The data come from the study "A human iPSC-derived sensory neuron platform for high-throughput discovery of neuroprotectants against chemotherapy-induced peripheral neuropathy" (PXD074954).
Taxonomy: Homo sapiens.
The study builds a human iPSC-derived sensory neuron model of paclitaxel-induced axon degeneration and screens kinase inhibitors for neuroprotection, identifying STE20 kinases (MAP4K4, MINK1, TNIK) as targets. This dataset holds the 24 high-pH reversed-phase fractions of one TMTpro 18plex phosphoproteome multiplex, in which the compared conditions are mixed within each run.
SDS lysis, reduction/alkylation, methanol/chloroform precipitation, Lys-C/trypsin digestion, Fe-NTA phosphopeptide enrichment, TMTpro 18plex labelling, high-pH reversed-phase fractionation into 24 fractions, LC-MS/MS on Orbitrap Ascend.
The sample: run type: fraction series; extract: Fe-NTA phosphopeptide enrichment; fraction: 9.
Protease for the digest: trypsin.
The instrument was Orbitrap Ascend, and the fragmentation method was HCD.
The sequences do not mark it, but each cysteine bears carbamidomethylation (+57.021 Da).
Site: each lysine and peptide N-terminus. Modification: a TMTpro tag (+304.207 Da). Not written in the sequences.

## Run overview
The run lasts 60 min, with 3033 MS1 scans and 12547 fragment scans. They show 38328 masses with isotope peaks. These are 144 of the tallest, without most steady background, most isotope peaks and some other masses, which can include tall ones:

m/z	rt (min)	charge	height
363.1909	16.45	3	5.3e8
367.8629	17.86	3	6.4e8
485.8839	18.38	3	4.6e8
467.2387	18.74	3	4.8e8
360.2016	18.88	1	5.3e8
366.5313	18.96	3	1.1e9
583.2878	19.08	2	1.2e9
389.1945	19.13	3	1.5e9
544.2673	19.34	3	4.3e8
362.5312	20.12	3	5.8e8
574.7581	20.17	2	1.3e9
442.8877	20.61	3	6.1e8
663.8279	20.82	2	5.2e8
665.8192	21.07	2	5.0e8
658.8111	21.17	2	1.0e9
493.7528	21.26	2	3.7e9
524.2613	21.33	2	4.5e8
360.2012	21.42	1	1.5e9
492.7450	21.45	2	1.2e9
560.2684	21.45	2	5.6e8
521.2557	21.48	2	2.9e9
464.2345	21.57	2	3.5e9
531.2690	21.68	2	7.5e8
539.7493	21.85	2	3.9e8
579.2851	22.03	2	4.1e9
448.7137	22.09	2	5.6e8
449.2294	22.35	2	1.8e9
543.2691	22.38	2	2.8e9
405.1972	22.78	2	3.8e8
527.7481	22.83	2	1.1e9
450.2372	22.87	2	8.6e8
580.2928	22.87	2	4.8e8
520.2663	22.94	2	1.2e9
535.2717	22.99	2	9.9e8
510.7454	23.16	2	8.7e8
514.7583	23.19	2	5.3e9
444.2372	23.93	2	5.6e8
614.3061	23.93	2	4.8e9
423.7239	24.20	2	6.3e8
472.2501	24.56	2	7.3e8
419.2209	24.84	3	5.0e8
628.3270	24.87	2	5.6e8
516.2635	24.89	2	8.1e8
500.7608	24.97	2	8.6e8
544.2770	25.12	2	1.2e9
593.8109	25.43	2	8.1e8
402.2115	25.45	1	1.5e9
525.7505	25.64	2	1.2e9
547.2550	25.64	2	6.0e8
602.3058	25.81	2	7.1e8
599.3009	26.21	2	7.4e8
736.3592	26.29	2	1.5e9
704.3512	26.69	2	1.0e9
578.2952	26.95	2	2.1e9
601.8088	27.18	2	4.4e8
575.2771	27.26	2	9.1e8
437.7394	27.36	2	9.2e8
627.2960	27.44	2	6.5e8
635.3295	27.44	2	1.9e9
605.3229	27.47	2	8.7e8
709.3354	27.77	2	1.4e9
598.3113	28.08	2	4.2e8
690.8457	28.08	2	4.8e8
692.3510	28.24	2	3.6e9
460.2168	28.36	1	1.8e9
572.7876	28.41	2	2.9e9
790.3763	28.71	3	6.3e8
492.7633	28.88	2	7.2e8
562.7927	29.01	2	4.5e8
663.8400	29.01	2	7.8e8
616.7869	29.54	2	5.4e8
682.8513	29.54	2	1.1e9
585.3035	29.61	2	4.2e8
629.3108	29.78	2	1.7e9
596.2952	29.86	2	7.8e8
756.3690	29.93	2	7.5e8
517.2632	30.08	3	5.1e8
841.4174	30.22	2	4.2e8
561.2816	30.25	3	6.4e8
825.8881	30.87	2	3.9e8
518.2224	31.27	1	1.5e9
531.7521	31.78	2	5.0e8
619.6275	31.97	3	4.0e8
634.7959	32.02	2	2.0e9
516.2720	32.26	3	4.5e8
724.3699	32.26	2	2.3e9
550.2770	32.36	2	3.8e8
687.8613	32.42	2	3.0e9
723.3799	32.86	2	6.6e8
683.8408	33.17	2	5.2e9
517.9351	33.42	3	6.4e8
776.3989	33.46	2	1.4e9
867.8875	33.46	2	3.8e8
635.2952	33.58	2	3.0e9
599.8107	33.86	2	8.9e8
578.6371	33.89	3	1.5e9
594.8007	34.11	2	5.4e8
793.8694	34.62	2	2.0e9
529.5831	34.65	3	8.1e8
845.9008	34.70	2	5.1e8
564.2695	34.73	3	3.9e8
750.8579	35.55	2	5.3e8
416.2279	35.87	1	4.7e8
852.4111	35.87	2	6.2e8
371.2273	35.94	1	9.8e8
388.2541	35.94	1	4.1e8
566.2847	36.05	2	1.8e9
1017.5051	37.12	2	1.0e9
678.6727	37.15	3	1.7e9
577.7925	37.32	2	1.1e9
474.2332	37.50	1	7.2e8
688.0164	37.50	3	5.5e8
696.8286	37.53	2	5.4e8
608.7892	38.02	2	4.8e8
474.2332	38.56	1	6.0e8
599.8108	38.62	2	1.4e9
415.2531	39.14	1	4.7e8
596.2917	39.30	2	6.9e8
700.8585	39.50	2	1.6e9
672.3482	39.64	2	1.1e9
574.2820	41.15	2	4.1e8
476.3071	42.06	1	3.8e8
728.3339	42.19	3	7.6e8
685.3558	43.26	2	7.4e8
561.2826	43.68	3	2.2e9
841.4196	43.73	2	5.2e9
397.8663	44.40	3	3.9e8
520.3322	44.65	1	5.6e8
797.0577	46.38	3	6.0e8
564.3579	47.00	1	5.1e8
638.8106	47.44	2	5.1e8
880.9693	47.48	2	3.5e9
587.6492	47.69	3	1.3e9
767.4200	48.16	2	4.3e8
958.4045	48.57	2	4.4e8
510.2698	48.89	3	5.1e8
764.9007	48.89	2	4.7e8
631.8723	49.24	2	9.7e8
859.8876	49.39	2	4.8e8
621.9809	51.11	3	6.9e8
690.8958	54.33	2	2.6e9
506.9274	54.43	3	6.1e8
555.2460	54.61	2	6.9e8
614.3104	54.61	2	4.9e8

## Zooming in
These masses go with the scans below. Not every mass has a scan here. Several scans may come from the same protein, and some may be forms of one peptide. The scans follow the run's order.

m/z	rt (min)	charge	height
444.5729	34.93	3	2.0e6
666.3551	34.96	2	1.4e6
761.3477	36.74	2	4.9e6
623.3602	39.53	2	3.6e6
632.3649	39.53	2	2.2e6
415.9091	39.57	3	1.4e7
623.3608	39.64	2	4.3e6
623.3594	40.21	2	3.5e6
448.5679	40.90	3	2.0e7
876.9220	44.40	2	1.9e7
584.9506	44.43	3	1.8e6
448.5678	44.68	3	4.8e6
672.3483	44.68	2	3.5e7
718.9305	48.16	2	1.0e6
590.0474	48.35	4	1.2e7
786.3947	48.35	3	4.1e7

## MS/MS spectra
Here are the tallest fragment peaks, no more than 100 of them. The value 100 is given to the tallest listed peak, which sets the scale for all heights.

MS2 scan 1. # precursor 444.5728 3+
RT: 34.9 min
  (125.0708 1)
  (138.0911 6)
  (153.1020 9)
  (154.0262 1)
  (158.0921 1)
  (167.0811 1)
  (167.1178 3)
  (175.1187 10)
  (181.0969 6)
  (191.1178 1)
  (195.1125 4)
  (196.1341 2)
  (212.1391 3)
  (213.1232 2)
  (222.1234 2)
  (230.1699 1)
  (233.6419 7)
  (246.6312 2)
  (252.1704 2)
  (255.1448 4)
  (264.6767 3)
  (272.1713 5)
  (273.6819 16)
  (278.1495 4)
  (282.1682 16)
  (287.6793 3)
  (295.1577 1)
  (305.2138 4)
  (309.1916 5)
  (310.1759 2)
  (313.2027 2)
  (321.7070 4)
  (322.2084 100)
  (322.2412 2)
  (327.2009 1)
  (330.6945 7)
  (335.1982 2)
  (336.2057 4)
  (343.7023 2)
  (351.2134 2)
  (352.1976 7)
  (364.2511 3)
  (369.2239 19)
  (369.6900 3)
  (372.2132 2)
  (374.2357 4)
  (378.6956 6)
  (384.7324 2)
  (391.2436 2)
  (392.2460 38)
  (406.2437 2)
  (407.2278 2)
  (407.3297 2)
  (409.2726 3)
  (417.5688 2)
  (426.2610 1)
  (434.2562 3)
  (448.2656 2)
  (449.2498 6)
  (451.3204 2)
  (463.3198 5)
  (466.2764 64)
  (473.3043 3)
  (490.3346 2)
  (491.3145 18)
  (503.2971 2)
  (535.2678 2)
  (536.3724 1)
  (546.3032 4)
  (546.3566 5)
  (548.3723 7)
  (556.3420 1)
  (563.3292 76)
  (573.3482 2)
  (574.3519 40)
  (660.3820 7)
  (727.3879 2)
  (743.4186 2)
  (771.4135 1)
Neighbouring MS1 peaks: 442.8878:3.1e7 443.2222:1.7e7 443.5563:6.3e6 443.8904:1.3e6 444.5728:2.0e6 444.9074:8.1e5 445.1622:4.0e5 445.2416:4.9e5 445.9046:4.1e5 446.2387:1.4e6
Peaks accounted for: {"175.1187": "y1", "272.1713": "y2", "369.2239": "y3", "466.2764": "y4", "233.6419": "y4 2+", "563.3292": "y5", "282.1682": "y5 2+", "660.3820": "y6", "330.6945": "y6 2+", "392.2460": "b1", "491.3145": "b2", "158.0921": "y1-NH3", "255.1448": "y2-NH3", "351.2134": "y3-H2O", "352.1976": "y3-NH3", "448.2656": "y4-H2O", "449.2498": "y4-NH3", "546.3032": "y5-NH3", "743.4186": "y7-H3PO4", "372.2132": "y7-H3PO4 2+", "473.3043": "b2-H2O", "574.3519": "b3-H3PO4", "364.2511": "a1", "463.3198": "a2", "167.1178": "internal-PP-CO", "195.1125": "internal-PP", "305.2138": "tag ion"}
Peptide candidates:
1. SVT[Phospho]PPPPPR (99%)
Protein: Serine/threonine-protein kinase LATS1 (LATS1, O95835)

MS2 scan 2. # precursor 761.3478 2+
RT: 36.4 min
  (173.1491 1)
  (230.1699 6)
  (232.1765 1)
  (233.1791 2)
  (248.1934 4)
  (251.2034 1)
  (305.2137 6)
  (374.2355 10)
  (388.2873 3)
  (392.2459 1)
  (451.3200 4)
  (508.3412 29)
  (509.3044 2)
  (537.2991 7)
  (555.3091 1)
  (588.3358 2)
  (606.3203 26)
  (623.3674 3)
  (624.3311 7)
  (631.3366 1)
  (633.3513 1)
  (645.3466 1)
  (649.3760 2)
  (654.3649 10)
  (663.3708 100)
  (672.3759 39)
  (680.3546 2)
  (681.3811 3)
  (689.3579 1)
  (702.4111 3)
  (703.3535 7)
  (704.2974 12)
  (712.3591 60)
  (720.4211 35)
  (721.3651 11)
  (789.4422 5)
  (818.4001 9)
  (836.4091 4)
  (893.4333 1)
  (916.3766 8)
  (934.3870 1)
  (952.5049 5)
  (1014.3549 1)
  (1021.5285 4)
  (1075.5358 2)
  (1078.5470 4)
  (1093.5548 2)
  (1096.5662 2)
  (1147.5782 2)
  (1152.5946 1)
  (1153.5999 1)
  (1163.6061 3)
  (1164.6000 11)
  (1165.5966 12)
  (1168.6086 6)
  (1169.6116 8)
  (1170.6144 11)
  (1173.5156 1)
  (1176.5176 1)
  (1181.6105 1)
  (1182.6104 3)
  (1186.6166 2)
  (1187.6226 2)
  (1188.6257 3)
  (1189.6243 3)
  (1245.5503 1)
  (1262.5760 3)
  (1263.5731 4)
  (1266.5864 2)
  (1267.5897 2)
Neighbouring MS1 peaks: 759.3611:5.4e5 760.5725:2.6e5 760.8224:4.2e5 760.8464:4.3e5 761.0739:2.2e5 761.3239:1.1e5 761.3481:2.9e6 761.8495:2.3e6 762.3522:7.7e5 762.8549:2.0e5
Peaks accounted for: {"451.3200": "y1", "508.3412": "y2", "623.3674": "y3", "720.4211": "y4", "1014.3549": "b5", "702.4111": "y4-H2O", "789.4422": "y5-H3PO4", "952.5049": "y6-H3PO4", "537.2991": "b2-H3PO4", "704.2974": "b3-H3PO4", "916.3766": "b5-H3PO4", "712.3591": "parent-H3PO4 2+", "305.2137": "tag ion"}
Peptide candidates:
1. S[Phospho]YS[Phospho]PDGK (99%)
Protein: Matrin-3 (MATR3, P43243)

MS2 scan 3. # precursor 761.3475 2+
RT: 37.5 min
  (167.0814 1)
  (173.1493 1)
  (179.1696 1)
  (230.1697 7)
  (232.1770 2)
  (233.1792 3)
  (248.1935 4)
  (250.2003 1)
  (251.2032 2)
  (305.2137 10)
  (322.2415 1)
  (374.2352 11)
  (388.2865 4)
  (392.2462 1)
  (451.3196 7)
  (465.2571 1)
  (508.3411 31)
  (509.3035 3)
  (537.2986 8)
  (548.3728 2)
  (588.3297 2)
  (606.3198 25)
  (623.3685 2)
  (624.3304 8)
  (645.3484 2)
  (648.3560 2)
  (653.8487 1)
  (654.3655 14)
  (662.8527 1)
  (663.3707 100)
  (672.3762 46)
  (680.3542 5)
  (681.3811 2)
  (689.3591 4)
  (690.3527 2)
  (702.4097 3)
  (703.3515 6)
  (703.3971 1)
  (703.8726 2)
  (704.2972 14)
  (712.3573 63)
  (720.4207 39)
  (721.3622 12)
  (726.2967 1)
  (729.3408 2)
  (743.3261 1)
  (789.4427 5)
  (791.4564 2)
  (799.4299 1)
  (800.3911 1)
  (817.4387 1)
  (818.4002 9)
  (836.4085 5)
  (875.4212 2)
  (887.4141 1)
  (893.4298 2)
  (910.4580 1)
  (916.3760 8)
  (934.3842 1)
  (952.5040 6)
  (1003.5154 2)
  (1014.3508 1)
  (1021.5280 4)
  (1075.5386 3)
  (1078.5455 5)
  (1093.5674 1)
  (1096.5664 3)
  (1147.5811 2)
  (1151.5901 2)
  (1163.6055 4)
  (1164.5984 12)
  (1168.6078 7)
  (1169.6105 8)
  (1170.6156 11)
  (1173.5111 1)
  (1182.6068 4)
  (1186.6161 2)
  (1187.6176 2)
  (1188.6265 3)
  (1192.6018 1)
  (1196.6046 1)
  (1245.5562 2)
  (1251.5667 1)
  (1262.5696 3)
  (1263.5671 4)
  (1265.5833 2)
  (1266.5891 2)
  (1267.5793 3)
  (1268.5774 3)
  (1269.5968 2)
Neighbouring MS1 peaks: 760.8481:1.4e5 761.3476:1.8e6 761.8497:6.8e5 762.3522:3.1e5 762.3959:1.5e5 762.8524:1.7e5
Same precursor as scan 2. The peaks in common include that scan's b5, y1, y2, y3 and y4.
Peaks accounted for: {"451.3196": "y1", "508.3411": "y2", "623.3685": "y3", "720.4207": "y4", "887.4141": "y5", "1014.3508": "b5", "702.4097": "y4-H2O", "703.3971": "y4-NH3", "789.4427": "y5-H3PO4", "952.5040": "y6-H3PO4", "537.2986": "b2-H3PO4", "704.2972": "b3-H3PO4", "916.3760": "b5-H3PO4", "712.3573": "parent-H3PO4 2+", "305.2137": "tag ion"}
Peptide candidates:
1. S[Phospho]YS[Phospho]PDGK (99%)
Protein: Matrin-3 (MATR3, P43243)

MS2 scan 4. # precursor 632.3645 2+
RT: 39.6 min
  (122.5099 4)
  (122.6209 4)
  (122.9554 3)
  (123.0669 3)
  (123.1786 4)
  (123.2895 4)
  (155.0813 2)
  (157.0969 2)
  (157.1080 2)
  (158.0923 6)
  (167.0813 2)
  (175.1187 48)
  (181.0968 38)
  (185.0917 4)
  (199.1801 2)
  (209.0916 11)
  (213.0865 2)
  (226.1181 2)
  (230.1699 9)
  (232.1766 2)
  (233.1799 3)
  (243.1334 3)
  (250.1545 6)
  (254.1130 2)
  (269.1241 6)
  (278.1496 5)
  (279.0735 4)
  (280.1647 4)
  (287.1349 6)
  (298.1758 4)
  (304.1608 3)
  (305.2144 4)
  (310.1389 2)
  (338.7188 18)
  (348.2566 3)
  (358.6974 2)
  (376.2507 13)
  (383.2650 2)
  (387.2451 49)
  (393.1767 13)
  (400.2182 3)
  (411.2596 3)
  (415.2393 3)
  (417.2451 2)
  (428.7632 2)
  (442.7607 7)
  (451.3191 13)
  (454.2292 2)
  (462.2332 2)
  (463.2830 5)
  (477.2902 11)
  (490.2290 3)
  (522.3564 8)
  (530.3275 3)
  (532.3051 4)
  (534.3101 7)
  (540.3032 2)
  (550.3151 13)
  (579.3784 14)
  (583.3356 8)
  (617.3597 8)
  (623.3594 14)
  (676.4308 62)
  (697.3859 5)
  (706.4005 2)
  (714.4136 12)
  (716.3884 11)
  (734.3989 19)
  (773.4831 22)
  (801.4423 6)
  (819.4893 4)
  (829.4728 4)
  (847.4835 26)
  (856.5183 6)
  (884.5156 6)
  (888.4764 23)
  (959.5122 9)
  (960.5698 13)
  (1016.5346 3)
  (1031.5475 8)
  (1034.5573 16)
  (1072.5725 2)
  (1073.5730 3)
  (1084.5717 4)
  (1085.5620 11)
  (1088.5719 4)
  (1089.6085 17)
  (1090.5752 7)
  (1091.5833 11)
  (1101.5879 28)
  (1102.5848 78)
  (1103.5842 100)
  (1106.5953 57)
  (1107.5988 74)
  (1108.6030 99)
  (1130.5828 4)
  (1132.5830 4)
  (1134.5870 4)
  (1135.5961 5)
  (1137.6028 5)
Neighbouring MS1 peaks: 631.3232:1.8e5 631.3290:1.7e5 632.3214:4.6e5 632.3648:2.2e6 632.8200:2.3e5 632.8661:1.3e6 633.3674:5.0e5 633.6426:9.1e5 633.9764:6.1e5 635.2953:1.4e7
Peaks accounted for: {"175.1187": "y1", "304.1608": "y2", "417.2451": "y3", "530.3275": "y4", "617.3597": "y5", "714.4136": "y6", "801.4423": "y7", "888.4764": "y8", "376.2507": "b1", "463.2830": "b2", "550.3151": "b3", "734.3989": "b5", "847.4835": "b6", "960.5698": "b7", "1089.6085": "b8", "157.1080": "y1-H2O", "158.0923": "y1-NH3", "287.1349": "y2-NH3", "400.2182": "y3-NH3", "697.3859": "y6-NH3", "532.3051": "b3-H2O", "716.3884": "b5-H2O", "829.4728": "b6-H2O", "348.2566": "a1", "706.4005": "a5", "819.4893": "a6", "623.3594": "parent-H2O 2+", "280.1647": "internal-PSL-H2O", "298.1758": "internal-PSL", "411.2596": "internal-PSLI", "540.3032": "internal-PSLIE", "305.2144": "tag ion"}
Peptide candidates:
1. ASSPSLIER (99%)
Protein: Uncharacterized protein C1orf226 (C1orf226, A1L170)

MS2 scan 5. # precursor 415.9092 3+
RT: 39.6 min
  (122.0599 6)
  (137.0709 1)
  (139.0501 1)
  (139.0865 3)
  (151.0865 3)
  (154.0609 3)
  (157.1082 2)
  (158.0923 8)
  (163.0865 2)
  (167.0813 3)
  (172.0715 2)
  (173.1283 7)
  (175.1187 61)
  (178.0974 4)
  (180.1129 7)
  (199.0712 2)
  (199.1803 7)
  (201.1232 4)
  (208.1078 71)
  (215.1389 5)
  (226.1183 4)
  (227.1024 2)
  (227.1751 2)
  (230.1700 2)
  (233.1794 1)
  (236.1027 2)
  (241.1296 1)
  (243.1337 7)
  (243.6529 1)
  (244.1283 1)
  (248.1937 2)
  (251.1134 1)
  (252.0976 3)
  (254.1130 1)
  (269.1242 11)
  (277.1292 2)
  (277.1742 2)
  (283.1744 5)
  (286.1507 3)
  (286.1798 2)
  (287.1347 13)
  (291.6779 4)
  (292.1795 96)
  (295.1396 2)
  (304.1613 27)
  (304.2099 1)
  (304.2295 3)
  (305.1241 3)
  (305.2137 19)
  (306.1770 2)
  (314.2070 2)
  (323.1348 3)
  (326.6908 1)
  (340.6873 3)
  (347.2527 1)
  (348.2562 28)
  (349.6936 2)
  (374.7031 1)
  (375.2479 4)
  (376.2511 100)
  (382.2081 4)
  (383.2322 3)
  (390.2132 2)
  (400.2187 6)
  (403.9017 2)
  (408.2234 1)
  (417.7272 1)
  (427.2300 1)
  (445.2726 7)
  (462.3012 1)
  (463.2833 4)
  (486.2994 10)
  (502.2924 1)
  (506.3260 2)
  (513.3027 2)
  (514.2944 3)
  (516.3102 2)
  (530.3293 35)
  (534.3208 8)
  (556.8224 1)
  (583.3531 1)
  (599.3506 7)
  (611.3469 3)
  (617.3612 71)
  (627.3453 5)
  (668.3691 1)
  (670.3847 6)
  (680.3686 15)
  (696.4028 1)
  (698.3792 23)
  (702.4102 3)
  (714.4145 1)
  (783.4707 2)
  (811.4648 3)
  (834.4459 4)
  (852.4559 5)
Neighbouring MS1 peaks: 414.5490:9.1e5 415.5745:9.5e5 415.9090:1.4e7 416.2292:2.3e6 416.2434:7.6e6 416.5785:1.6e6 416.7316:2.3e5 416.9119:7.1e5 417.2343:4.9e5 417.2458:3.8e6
Compared with scan 4, this peptide measures about 18.01 Da lighter. Recurring here: scan 4's b1, b2, y1, y2, y4, y5 and y6.
Peaks accounted for: {"175.1187": "y1", "304.1613": "y2", "530.3293": "y4", "617.3612": "y5", "714.4145": "y6", "376.2511": "b1", "463.2833": "b2", "157.1082": "y1-H2O", "158.0923": "y1-NH3", "286.1507": "y2-H2O", "287.1347": "y2-NH3", "400.2187": "y3-NH3", "513.3027": "y4-NH3", "599.3506": "y5-H2O", "696.4028": "y6-H2O", "852.4559": "y8-H2O", "445.2726": "b2-H2O", "514.2944": "b3-H2O", "611.3469": "b4-H2O", "698.3792": "b5-H2O", "811.4648": "b6-H2O", "348.2562": "a1", "139.0865": "internal-S[Dehydrated]P-CO", "167.0813": "internal-S[Dehydrated]P", "173.1283": "internal-SL-CO", "199.1803": "internal-LI-CO", "201.1232": "internal-SL", "215.1389": "internal-IE-CO", "227.1751": "internal-LI", "236.1027": "internal-SS[Dehydrated]P-H2O", "243.1337": "internal-IE", "254.1130": "internal-SS[Dehydrated]P", "314.2070": "internal-SLI", "305.2137": "tag ion"}
Peptide candidates:
1. ASS[Dehydrated]PSLIER (85%)
2. AS[Dehydrated]SPSLIER (5%)
The peaks do not settle the modification site.
Protein: Uncharacterized protein C1orf226 (C1orf226, A1L170)

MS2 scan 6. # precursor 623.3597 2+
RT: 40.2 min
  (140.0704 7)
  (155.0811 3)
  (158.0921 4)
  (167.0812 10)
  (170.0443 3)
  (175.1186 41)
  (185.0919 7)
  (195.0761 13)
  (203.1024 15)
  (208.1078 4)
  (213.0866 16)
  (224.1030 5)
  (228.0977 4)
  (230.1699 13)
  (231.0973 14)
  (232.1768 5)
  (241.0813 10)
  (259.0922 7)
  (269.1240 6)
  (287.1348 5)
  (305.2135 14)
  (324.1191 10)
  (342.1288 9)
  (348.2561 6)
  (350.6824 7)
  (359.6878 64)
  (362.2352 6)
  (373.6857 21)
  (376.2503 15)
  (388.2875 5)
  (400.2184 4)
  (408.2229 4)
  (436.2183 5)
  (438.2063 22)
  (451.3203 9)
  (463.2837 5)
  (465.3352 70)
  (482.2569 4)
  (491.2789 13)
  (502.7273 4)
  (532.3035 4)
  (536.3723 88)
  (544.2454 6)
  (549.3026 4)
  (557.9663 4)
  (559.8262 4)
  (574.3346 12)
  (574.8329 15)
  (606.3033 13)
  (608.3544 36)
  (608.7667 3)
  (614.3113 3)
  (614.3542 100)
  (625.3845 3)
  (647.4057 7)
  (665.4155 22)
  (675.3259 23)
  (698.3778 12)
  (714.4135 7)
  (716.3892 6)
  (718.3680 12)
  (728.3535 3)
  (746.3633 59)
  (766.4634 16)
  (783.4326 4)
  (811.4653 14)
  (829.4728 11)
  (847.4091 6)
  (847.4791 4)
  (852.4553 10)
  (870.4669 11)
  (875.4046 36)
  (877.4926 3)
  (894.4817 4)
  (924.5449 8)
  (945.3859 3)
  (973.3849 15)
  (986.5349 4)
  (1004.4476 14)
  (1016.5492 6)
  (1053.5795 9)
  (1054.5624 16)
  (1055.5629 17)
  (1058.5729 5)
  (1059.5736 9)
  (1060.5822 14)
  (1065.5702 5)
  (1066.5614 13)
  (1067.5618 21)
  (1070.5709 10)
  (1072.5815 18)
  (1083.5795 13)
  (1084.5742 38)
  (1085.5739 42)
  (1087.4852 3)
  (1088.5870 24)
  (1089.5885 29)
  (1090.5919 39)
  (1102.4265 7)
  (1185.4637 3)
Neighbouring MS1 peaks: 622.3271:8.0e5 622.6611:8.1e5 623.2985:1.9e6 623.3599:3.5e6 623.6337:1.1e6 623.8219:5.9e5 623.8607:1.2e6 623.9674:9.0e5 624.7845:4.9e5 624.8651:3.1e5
Same neutral mass as scan 5, in a different charge state. Recurring here: scan 5's b1, b2, y1 and y6.
Peaks accounted for: {"175.1186": "y1", "714.4135": "y6", "783.4326": "y7", "870.4669": "y8", "376.2503": "b1", "463.2837": "b2", "532.3035": "b3", "716.3892": "b5", "829.4728": "b6", "158.0921": "y1-NH3", "287.1348": "y2-NH3", "400.2184": "y3-NH3", "852.4553": "y8-H2O", "698.3778": "b5-H2O", "811.4653": "b6-H2O", "924.5449": "b7-H2O", "1053.5795": "b8-H2O", "348.2561": "a1", "614.3542": "parent-H2O 2+", "305.2135": "tag ion"}
Peptide candidates:
1. ASS[Dehydrated]PSLIER (70%)
Protein: Uncharacterized protein C1orf226 (C1orf226, A1L170), if the peptide is right

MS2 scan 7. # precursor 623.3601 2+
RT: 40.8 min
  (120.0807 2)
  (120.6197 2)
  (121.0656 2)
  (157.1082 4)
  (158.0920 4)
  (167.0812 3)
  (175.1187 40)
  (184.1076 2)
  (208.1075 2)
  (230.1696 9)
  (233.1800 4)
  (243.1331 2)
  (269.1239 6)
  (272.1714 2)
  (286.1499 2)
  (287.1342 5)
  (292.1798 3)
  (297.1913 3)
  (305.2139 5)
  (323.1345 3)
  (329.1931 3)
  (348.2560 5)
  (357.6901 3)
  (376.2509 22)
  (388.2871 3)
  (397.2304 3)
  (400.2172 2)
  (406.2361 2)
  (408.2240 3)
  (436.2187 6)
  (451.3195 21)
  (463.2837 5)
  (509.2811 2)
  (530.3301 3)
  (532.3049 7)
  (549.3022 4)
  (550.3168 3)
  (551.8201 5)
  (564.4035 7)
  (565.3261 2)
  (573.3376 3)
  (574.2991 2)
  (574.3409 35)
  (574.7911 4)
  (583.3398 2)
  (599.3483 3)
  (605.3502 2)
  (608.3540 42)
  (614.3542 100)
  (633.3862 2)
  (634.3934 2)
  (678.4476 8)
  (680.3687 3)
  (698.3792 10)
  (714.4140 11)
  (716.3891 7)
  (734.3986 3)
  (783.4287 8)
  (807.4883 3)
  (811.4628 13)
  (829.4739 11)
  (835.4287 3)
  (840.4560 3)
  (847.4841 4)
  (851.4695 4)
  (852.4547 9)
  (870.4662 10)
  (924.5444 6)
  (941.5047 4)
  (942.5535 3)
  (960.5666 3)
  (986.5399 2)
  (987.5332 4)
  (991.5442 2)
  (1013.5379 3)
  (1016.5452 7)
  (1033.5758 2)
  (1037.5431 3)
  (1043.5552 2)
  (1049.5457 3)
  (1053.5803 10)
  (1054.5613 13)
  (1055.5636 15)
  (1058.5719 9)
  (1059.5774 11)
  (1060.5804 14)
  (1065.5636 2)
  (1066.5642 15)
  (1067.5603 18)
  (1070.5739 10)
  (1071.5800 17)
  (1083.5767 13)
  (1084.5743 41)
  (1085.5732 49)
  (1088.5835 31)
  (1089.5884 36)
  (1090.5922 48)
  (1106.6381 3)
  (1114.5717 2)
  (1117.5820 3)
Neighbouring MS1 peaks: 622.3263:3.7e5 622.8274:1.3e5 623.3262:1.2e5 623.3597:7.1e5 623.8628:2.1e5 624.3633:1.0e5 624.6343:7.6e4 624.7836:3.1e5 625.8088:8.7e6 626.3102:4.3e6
Peaks accounted for: nothing assigned
Peptide candidates: unknown

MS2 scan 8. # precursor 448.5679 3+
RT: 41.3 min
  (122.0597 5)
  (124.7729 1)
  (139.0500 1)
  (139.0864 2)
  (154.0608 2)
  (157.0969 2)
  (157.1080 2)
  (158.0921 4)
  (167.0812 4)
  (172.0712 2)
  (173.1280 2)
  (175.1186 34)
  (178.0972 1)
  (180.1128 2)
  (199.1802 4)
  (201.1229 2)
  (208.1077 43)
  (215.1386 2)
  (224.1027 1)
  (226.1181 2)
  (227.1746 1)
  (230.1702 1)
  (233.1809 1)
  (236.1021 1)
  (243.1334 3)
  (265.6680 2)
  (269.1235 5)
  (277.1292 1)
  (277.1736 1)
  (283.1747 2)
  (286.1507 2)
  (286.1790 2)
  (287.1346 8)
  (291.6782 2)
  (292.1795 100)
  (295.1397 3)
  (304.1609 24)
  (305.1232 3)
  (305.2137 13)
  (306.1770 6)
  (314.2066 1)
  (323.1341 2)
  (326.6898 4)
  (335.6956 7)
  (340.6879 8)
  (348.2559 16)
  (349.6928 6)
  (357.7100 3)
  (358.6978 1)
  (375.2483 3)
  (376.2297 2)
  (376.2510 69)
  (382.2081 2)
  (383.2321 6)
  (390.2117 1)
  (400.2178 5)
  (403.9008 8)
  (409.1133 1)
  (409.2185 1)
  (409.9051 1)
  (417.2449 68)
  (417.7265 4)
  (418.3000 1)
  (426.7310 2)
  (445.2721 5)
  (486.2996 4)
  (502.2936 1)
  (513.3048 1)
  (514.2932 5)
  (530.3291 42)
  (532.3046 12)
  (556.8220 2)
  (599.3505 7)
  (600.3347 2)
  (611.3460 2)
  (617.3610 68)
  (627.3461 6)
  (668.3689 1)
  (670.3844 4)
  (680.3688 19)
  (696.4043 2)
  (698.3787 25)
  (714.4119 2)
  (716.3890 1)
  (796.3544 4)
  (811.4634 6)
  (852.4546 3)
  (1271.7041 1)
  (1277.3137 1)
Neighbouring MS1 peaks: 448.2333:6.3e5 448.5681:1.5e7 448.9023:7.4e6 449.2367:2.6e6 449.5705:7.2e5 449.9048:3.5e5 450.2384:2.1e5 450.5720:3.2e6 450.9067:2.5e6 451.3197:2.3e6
Relative to scan 4, the neutral mass is about 79.97 Da heavier. Recurring here: that scan's b1, y1, y2, y3, y4, y5 and y6.
Peaks accounted for: {"175.1186": "y1", "304.1609": "y2", "417.2449": "y3", "530.3291": "y4", "265.6680": "y4 2+", "617.3610": "y5", "714.4119": "y6", "357.7100": "y6 2+", "376.2510": "b1", "157.1080": "y1-H2O", "158.0921": "y1-NH3", "286.1507": "y2-H2O", "287.1346": "y2-NH3", "400.2178": "y3-NH3", "513.3048": "y4-NH3", "599.3505": "y5-H2O", "600.3347": "y5-NH3", "696.4043": "y6-H2O", "445.2721": "b2-H2O", "532.3046": "b3-H3PO4", "716.3890": "b5-H3PO4", "796.3544": "b5-H2O", "348.2559": "a1", "173.1280": "internal-SL-CO", "199.1802": "internal-LI-CO", "201.1229": "internal-SL", "215.1386": "internal-IE-CO", "227.1746": "internal-LI", "243.1334": "internal-IE", "314.2066": "internal-SLI", "305.2137": "tag ion"}
Peptide candidates:
1. ASS[Phospho]PSLIER (55%)
2. AS[Phospho]SPSLIER (40%)
The peaks do not settle the modification site.
Protein: Uncharacterized protein C1orf226 (C1orf226, A1L170)

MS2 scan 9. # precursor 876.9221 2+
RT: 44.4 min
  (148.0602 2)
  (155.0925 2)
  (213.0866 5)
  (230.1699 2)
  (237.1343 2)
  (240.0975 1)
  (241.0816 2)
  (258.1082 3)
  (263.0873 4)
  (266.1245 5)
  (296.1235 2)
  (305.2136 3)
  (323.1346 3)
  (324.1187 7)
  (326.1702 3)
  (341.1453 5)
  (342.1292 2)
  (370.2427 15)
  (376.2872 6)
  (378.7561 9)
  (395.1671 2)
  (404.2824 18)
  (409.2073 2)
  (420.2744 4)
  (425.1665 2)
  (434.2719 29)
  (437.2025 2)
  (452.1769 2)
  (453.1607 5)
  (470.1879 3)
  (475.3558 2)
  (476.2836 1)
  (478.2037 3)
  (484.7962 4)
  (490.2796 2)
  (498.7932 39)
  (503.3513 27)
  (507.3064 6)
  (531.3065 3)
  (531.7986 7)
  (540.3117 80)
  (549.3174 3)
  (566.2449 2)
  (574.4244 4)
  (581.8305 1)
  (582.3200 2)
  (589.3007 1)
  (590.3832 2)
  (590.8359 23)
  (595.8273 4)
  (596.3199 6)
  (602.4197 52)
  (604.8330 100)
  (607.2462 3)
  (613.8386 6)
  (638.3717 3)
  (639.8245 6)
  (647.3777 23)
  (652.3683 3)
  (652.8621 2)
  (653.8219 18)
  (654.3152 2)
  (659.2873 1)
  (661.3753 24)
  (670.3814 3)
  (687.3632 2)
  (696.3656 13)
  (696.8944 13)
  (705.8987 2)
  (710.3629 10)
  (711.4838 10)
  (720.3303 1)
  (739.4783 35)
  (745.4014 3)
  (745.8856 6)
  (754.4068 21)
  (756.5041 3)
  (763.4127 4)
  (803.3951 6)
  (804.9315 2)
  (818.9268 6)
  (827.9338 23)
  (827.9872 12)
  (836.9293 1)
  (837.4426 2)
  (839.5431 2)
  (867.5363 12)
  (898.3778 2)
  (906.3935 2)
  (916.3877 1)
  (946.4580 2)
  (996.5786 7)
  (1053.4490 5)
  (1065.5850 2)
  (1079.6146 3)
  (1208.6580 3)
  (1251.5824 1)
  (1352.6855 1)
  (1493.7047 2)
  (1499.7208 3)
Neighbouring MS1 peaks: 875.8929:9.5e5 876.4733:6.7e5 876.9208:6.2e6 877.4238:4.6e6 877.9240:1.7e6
Peaks accounted for: {"148.0602": "y1", "263.0873": "y2", "404.2824": "b1", "503.3513": "b2", "602.4197": "b3", "739.4783": "b4", "867.5363": "b5", "996.5786": "b6", "498.7932": "b6 2+", "589.3007": "b7 2+", "653.8219": "b8 2+", "710.3629": "b9 2+", "745.8856": "b10 2+", "803.3951": "b11 2+", "659.2873": "y6-H3PO4", "916.3877": "y8-H3PO4", "1053.4490": "y9-H3PO4", "1251.5824": "y11-H3PO4", "490.2796": "b6-NH3 2+", "1079.6146": "b7-H3PO4", "540.3117": "b7-H3PO4 2+", "1208.6580": "b8-H3PO4", "604.8330": "b8-H3PO4 2+", "661.3753": "b9-H3PO4 2+", "696.8944": "b10-H3PO4 2+", "754.4068": "b11-H3PO4 2+", "376.2872": "a1", "475.3558": "a2", "574.4244": "a3", "711.4838": "a4", "839.5431": "a5", "827.9338": "parent-H3PO4 2+", "237.1343": "internal-VH", "240.0975": "internal-QE-H2O", "258.1082": "internal-QE", "266.1245": "internal-HQ", "395.1671": "internal-HQE", "305.2136": "tag ion"}
Peptide candidates:
1. VVVHQET[Phospho]EIADE (99%)
Protein: Protein 4.1 (EPB41, P11171)

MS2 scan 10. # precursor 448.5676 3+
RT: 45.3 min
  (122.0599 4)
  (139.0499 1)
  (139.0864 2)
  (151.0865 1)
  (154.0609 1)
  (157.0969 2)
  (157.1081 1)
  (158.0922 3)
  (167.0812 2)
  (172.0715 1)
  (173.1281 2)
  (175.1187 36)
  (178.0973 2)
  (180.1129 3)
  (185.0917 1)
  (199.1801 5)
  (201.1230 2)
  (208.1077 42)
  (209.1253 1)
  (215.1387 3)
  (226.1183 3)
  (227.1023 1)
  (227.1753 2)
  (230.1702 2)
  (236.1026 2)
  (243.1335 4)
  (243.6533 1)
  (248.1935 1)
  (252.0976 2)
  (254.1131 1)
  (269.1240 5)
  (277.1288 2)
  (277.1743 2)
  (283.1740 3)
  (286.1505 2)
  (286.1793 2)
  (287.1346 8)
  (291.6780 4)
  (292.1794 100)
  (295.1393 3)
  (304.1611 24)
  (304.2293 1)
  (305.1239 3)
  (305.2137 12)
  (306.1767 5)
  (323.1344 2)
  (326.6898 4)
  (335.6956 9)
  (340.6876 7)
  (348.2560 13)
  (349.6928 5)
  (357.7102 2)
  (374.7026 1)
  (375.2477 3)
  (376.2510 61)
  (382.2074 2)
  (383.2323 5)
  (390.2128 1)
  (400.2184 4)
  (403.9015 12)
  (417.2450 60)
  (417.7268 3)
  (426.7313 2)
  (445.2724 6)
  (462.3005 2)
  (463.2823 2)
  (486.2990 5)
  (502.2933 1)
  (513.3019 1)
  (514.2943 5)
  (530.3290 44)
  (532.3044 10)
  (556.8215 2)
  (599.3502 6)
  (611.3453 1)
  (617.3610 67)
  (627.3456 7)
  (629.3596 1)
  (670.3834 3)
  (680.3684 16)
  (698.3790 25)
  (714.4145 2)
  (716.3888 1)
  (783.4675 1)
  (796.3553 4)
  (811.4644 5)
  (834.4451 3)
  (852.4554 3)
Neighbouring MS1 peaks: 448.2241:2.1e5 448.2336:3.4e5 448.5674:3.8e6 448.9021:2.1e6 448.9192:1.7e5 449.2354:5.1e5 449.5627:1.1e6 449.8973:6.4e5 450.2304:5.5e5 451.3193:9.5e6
Compared with scan 4, the neutral mass is about 79.97 Da heavier. The peaks in common include scan 4's b1, b2, y1, y2, y3, y4, y5 and y6.
Peaks accounted for: {"175.1187": "y1", "304.1611": "y2", "417.2450": "y3", "209.1253": "y3 2+", "530.3290": "y4", "617.3610": "y5", "714.4145": "y6", "357.7102": "y6 2+", "376.2510": "b1", "463.2823": "b2", "157.1081": "y1-H2O", "158.0922": "y1-NH3", "286.1505": "y2-H2O", "287.1346": "y2-NH3", "400.2184": "y3-NH3", "513.3019": "y4-NH3", "599.3502": "y5-H2O", "445.2724": "b2-H2O", "532.3044": "b3-H3PO4", "629.3596": "b4-H3PO4", "716.3888": "b5-H3PO4", "796.3553": "b5-H2O", "348.2560": "a1", "157.0969": "internal-PS-CO", "167.0812": "internal-PS-H2O", "173.1281": "internal-SL-CO", "185.0917": "internal-PS", "199.1801": "internal-LI-CO", "201.1230": "internal-SL", "215.1387": "internal-IE-CO", "227.1753": "internal-LI", "243.1335": "internal-IE", "305.2137": "tag ion"}
Peptide candidates:
1. ASS[Phospho]PSLIER (95%)
Protein: Uncharacterized protein C1orf226 (C1orf226, A1L170)

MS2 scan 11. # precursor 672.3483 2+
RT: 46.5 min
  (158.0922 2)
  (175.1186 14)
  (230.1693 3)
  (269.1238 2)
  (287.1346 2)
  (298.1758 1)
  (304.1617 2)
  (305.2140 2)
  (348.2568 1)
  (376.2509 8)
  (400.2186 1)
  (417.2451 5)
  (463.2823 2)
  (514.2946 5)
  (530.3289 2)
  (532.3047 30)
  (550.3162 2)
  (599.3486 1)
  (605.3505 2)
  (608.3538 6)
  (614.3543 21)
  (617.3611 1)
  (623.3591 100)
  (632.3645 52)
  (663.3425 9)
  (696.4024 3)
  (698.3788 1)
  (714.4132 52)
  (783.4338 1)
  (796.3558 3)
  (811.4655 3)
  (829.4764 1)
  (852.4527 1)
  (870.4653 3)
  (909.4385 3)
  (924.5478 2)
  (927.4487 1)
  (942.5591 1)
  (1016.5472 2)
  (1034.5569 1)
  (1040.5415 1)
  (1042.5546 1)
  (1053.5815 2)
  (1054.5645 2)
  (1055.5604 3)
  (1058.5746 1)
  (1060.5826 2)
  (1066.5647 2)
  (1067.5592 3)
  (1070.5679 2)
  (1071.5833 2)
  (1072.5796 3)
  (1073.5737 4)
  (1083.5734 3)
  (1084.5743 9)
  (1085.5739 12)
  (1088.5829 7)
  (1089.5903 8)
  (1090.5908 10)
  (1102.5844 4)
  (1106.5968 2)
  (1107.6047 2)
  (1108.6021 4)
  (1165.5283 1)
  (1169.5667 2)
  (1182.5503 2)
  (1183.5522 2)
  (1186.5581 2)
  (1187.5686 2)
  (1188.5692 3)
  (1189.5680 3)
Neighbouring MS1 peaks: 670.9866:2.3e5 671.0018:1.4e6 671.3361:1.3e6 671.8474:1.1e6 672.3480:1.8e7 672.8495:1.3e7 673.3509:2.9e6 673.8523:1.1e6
The same neutral mass as scan 10, at another charge. Recurring here: scan 10's b1, b2, y1, y2, y3, y4, y5 and y6.
Peaks accounted for: {"175.1186": "y1", "304.1617": "y2", "417.2451": "y3", "530.3289": "y4", "617.3611": "y5", "714.4132": "y6", "376.2509": "b1", "463.2823": "b2", "927.4487": "b6", "1040.5415": "b7", "1169.5667": "b8", "158.0922": "y1-NH3", "287.1346": "y2-NH3", "400.2186": "y3-NH3", "599.3486": "y5-H2O", "696.4024": "y6-H2O", "783.4338": "y7-H3PO4", "870.4653": "y8-H3PO4", "532.3047": "b3-H3PO4", "796.3558": "b5-H2O", "829.4764": "b6-H3PO4", "909.4385": "b6-H2O", "942.5591": "b7-H3PO4", "348.2568": "a1", "623.3591": "parent-H3PO4 2+", "663.3425": "parent-H2O 2+", "298.1758": "internal-PSL", "305.2140": "tag ion"}
Peptide candidates:
1. ASS[Phospho]PSLIER (99%)
Protein: Uncharacterized protein C1orf226 (C1orf226, A1L170)

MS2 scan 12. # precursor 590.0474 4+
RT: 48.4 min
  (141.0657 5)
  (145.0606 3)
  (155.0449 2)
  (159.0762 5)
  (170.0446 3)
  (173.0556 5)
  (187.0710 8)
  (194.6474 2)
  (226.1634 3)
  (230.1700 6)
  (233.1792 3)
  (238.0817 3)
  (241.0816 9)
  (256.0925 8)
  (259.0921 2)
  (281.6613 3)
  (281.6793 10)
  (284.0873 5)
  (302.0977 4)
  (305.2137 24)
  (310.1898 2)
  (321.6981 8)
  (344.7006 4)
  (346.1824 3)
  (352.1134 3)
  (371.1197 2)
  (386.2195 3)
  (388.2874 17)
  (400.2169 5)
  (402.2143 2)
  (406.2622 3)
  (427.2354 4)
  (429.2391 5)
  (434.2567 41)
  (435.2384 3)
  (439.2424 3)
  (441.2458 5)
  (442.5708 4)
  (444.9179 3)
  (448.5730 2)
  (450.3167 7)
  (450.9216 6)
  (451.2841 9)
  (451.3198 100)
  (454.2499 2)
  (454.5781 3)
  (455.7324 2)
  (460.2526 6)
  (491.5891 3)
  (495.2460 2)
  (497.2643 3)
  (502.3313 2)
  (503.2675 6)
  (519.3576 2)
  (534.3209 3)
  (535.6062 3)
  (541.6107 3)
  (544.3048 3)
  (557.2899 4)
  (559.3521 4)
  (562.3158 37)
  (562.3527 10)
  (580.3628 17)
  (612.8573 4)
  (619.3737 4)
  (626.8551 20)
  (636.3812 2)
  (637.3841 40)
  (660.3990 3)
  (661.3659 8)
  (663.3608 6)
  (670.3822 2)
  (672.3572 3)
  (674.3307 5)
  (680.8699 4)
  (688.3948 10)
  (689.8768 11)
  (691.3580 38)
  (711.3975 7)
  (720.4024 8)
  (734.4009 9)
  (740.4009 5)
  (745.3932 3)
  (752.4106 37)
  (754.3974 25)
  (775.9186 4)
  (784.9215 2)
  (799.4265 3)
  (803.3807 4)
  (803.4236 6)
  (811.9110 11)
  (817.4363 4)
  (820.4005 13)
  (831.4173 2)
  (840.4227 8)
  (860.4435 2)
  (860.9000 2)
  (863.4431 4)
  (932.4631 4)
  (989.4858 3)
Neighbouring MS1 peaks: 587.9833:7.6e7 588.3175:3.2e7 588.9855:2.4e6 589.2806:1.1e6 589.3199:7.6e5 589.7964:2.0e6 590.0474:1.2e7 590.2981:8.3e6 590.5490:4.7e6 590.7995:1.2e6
Peaks accounted for: {"451.3198": "y1", "226.1634": "y1 2+", "580.3628": "y2", "637.3841": "y3", "752.4106": "y4", "434.2567": "b1", "562.3158": "b2", "691.3580": "b3", "820.4005": "b4", "626.8551": "b5 2+", "803.3807": "b8 2+", "860.9000": "b9 2+", "562.3527": "y2-H2O", "281.6793": "y2-H2O 2+", "619.3737": "y3-H2O", "310.1898": "y3-H2O 2+", "734.4009": "y4-H2O", "863.4431": "y5-H2O", "720.4024": "y8-H3PO4 2+", "784.9215": "y9-H3PO4 2+", "544.3048": "b2-H2O", "674.3307": "b3-NH3", "661.3659": "b6-H3PO4 2+", "689.8768": "b7-H3PO4 2+", "754.3974": "b8-H3PO4 2+", "811.9110": "b9-H3PO4 2+", "840.4227": "b10-H3PO4 2+", "406.2622": "a1", "534.3209": "a2", "663.3608": "a3", "145.0606": "internal-DG-CO", "159.0762": "internal-GE-CO", "173.0556": "internal-DG", "187.0710": "internal-GE", "241.0816": "internal-EE-H2O", "259.0921": "internal-EE", "284.0873": "internal-GED-H2O", "302.0977": "internal-GED", "305.2137": "tag ion"}
Peptide candidates:
1. EQEEKS[Phospho]GEDGEK (99%)
Protein: Matrin-3 (MATR3, P43243)

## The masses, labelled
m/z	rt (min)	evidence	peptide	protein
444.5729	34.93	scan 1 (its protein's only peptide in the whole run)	SVT[Phospho]PPPPPR	LATS1 (rests on one peptide)
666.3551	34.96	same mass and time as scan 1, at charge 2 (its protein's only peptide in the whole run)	SVT[Phospho]PPPPPR	LATS1 (rests on one peptide)
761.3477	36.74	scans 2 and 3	S[Phospho]YS[Phospho]PDGK	MATR3
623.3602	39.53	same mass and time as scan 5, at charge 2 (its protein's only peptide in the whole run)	ASS[Dehydrated]PSLIER (site uncertain)	C1orf226 (rests on one peptide)
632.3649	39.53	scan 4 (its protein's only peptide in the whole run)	ASSPSLIER	C1orf226 (rests on one peptide)
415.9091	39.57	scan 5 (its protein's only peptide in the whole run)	ASS[Dehydrated]PSLIER (site uncertain)	C1orf226 (rests on one peptide)
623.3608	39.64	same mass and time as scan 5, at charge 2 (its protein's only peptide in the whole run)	ASS[Dehydrated]PSLIER (site uncertain)	C1orf226 (rests on one peptide)
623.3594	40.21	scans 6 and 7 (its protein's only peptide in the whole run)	ASS[Dehydrated]PSLIER (uncertain)	C1orf226, if the peptide is right (rests on one peptide)
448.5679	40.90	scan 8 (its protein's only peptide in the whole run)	ASS[Phospho]PSLIER (site uncertain)	C1orf226 (rests on one peptide)
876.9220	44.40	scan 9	VVVHQET[Phospho]EIADE	EPB41
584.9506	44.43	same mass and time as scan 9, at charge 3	VVVHQET[Phospho]EIADE	EPB41
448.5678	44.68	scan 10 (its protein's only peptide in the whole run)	ASS[Phospho]PSLIER	C1orf226 (rests on one peptide)
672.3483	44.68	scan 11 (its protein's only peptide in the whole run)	ASS[Phospho]PSLIER	C1orf226 (rests on one peptide)
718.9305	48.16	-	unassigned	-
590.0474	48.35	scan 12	EQEEKS[Phospho]GEDGEK	MATR3
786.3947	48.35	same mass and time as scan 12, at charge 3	EQEEKS[Phospho]GEDGEK	MATR3

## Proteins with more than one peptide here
- Scans 2, 3 and 12: 2 peptides of Matrin-3 (MATR3, P43243). These scans cover residues 596-602 and 626-637 of its 847 residues.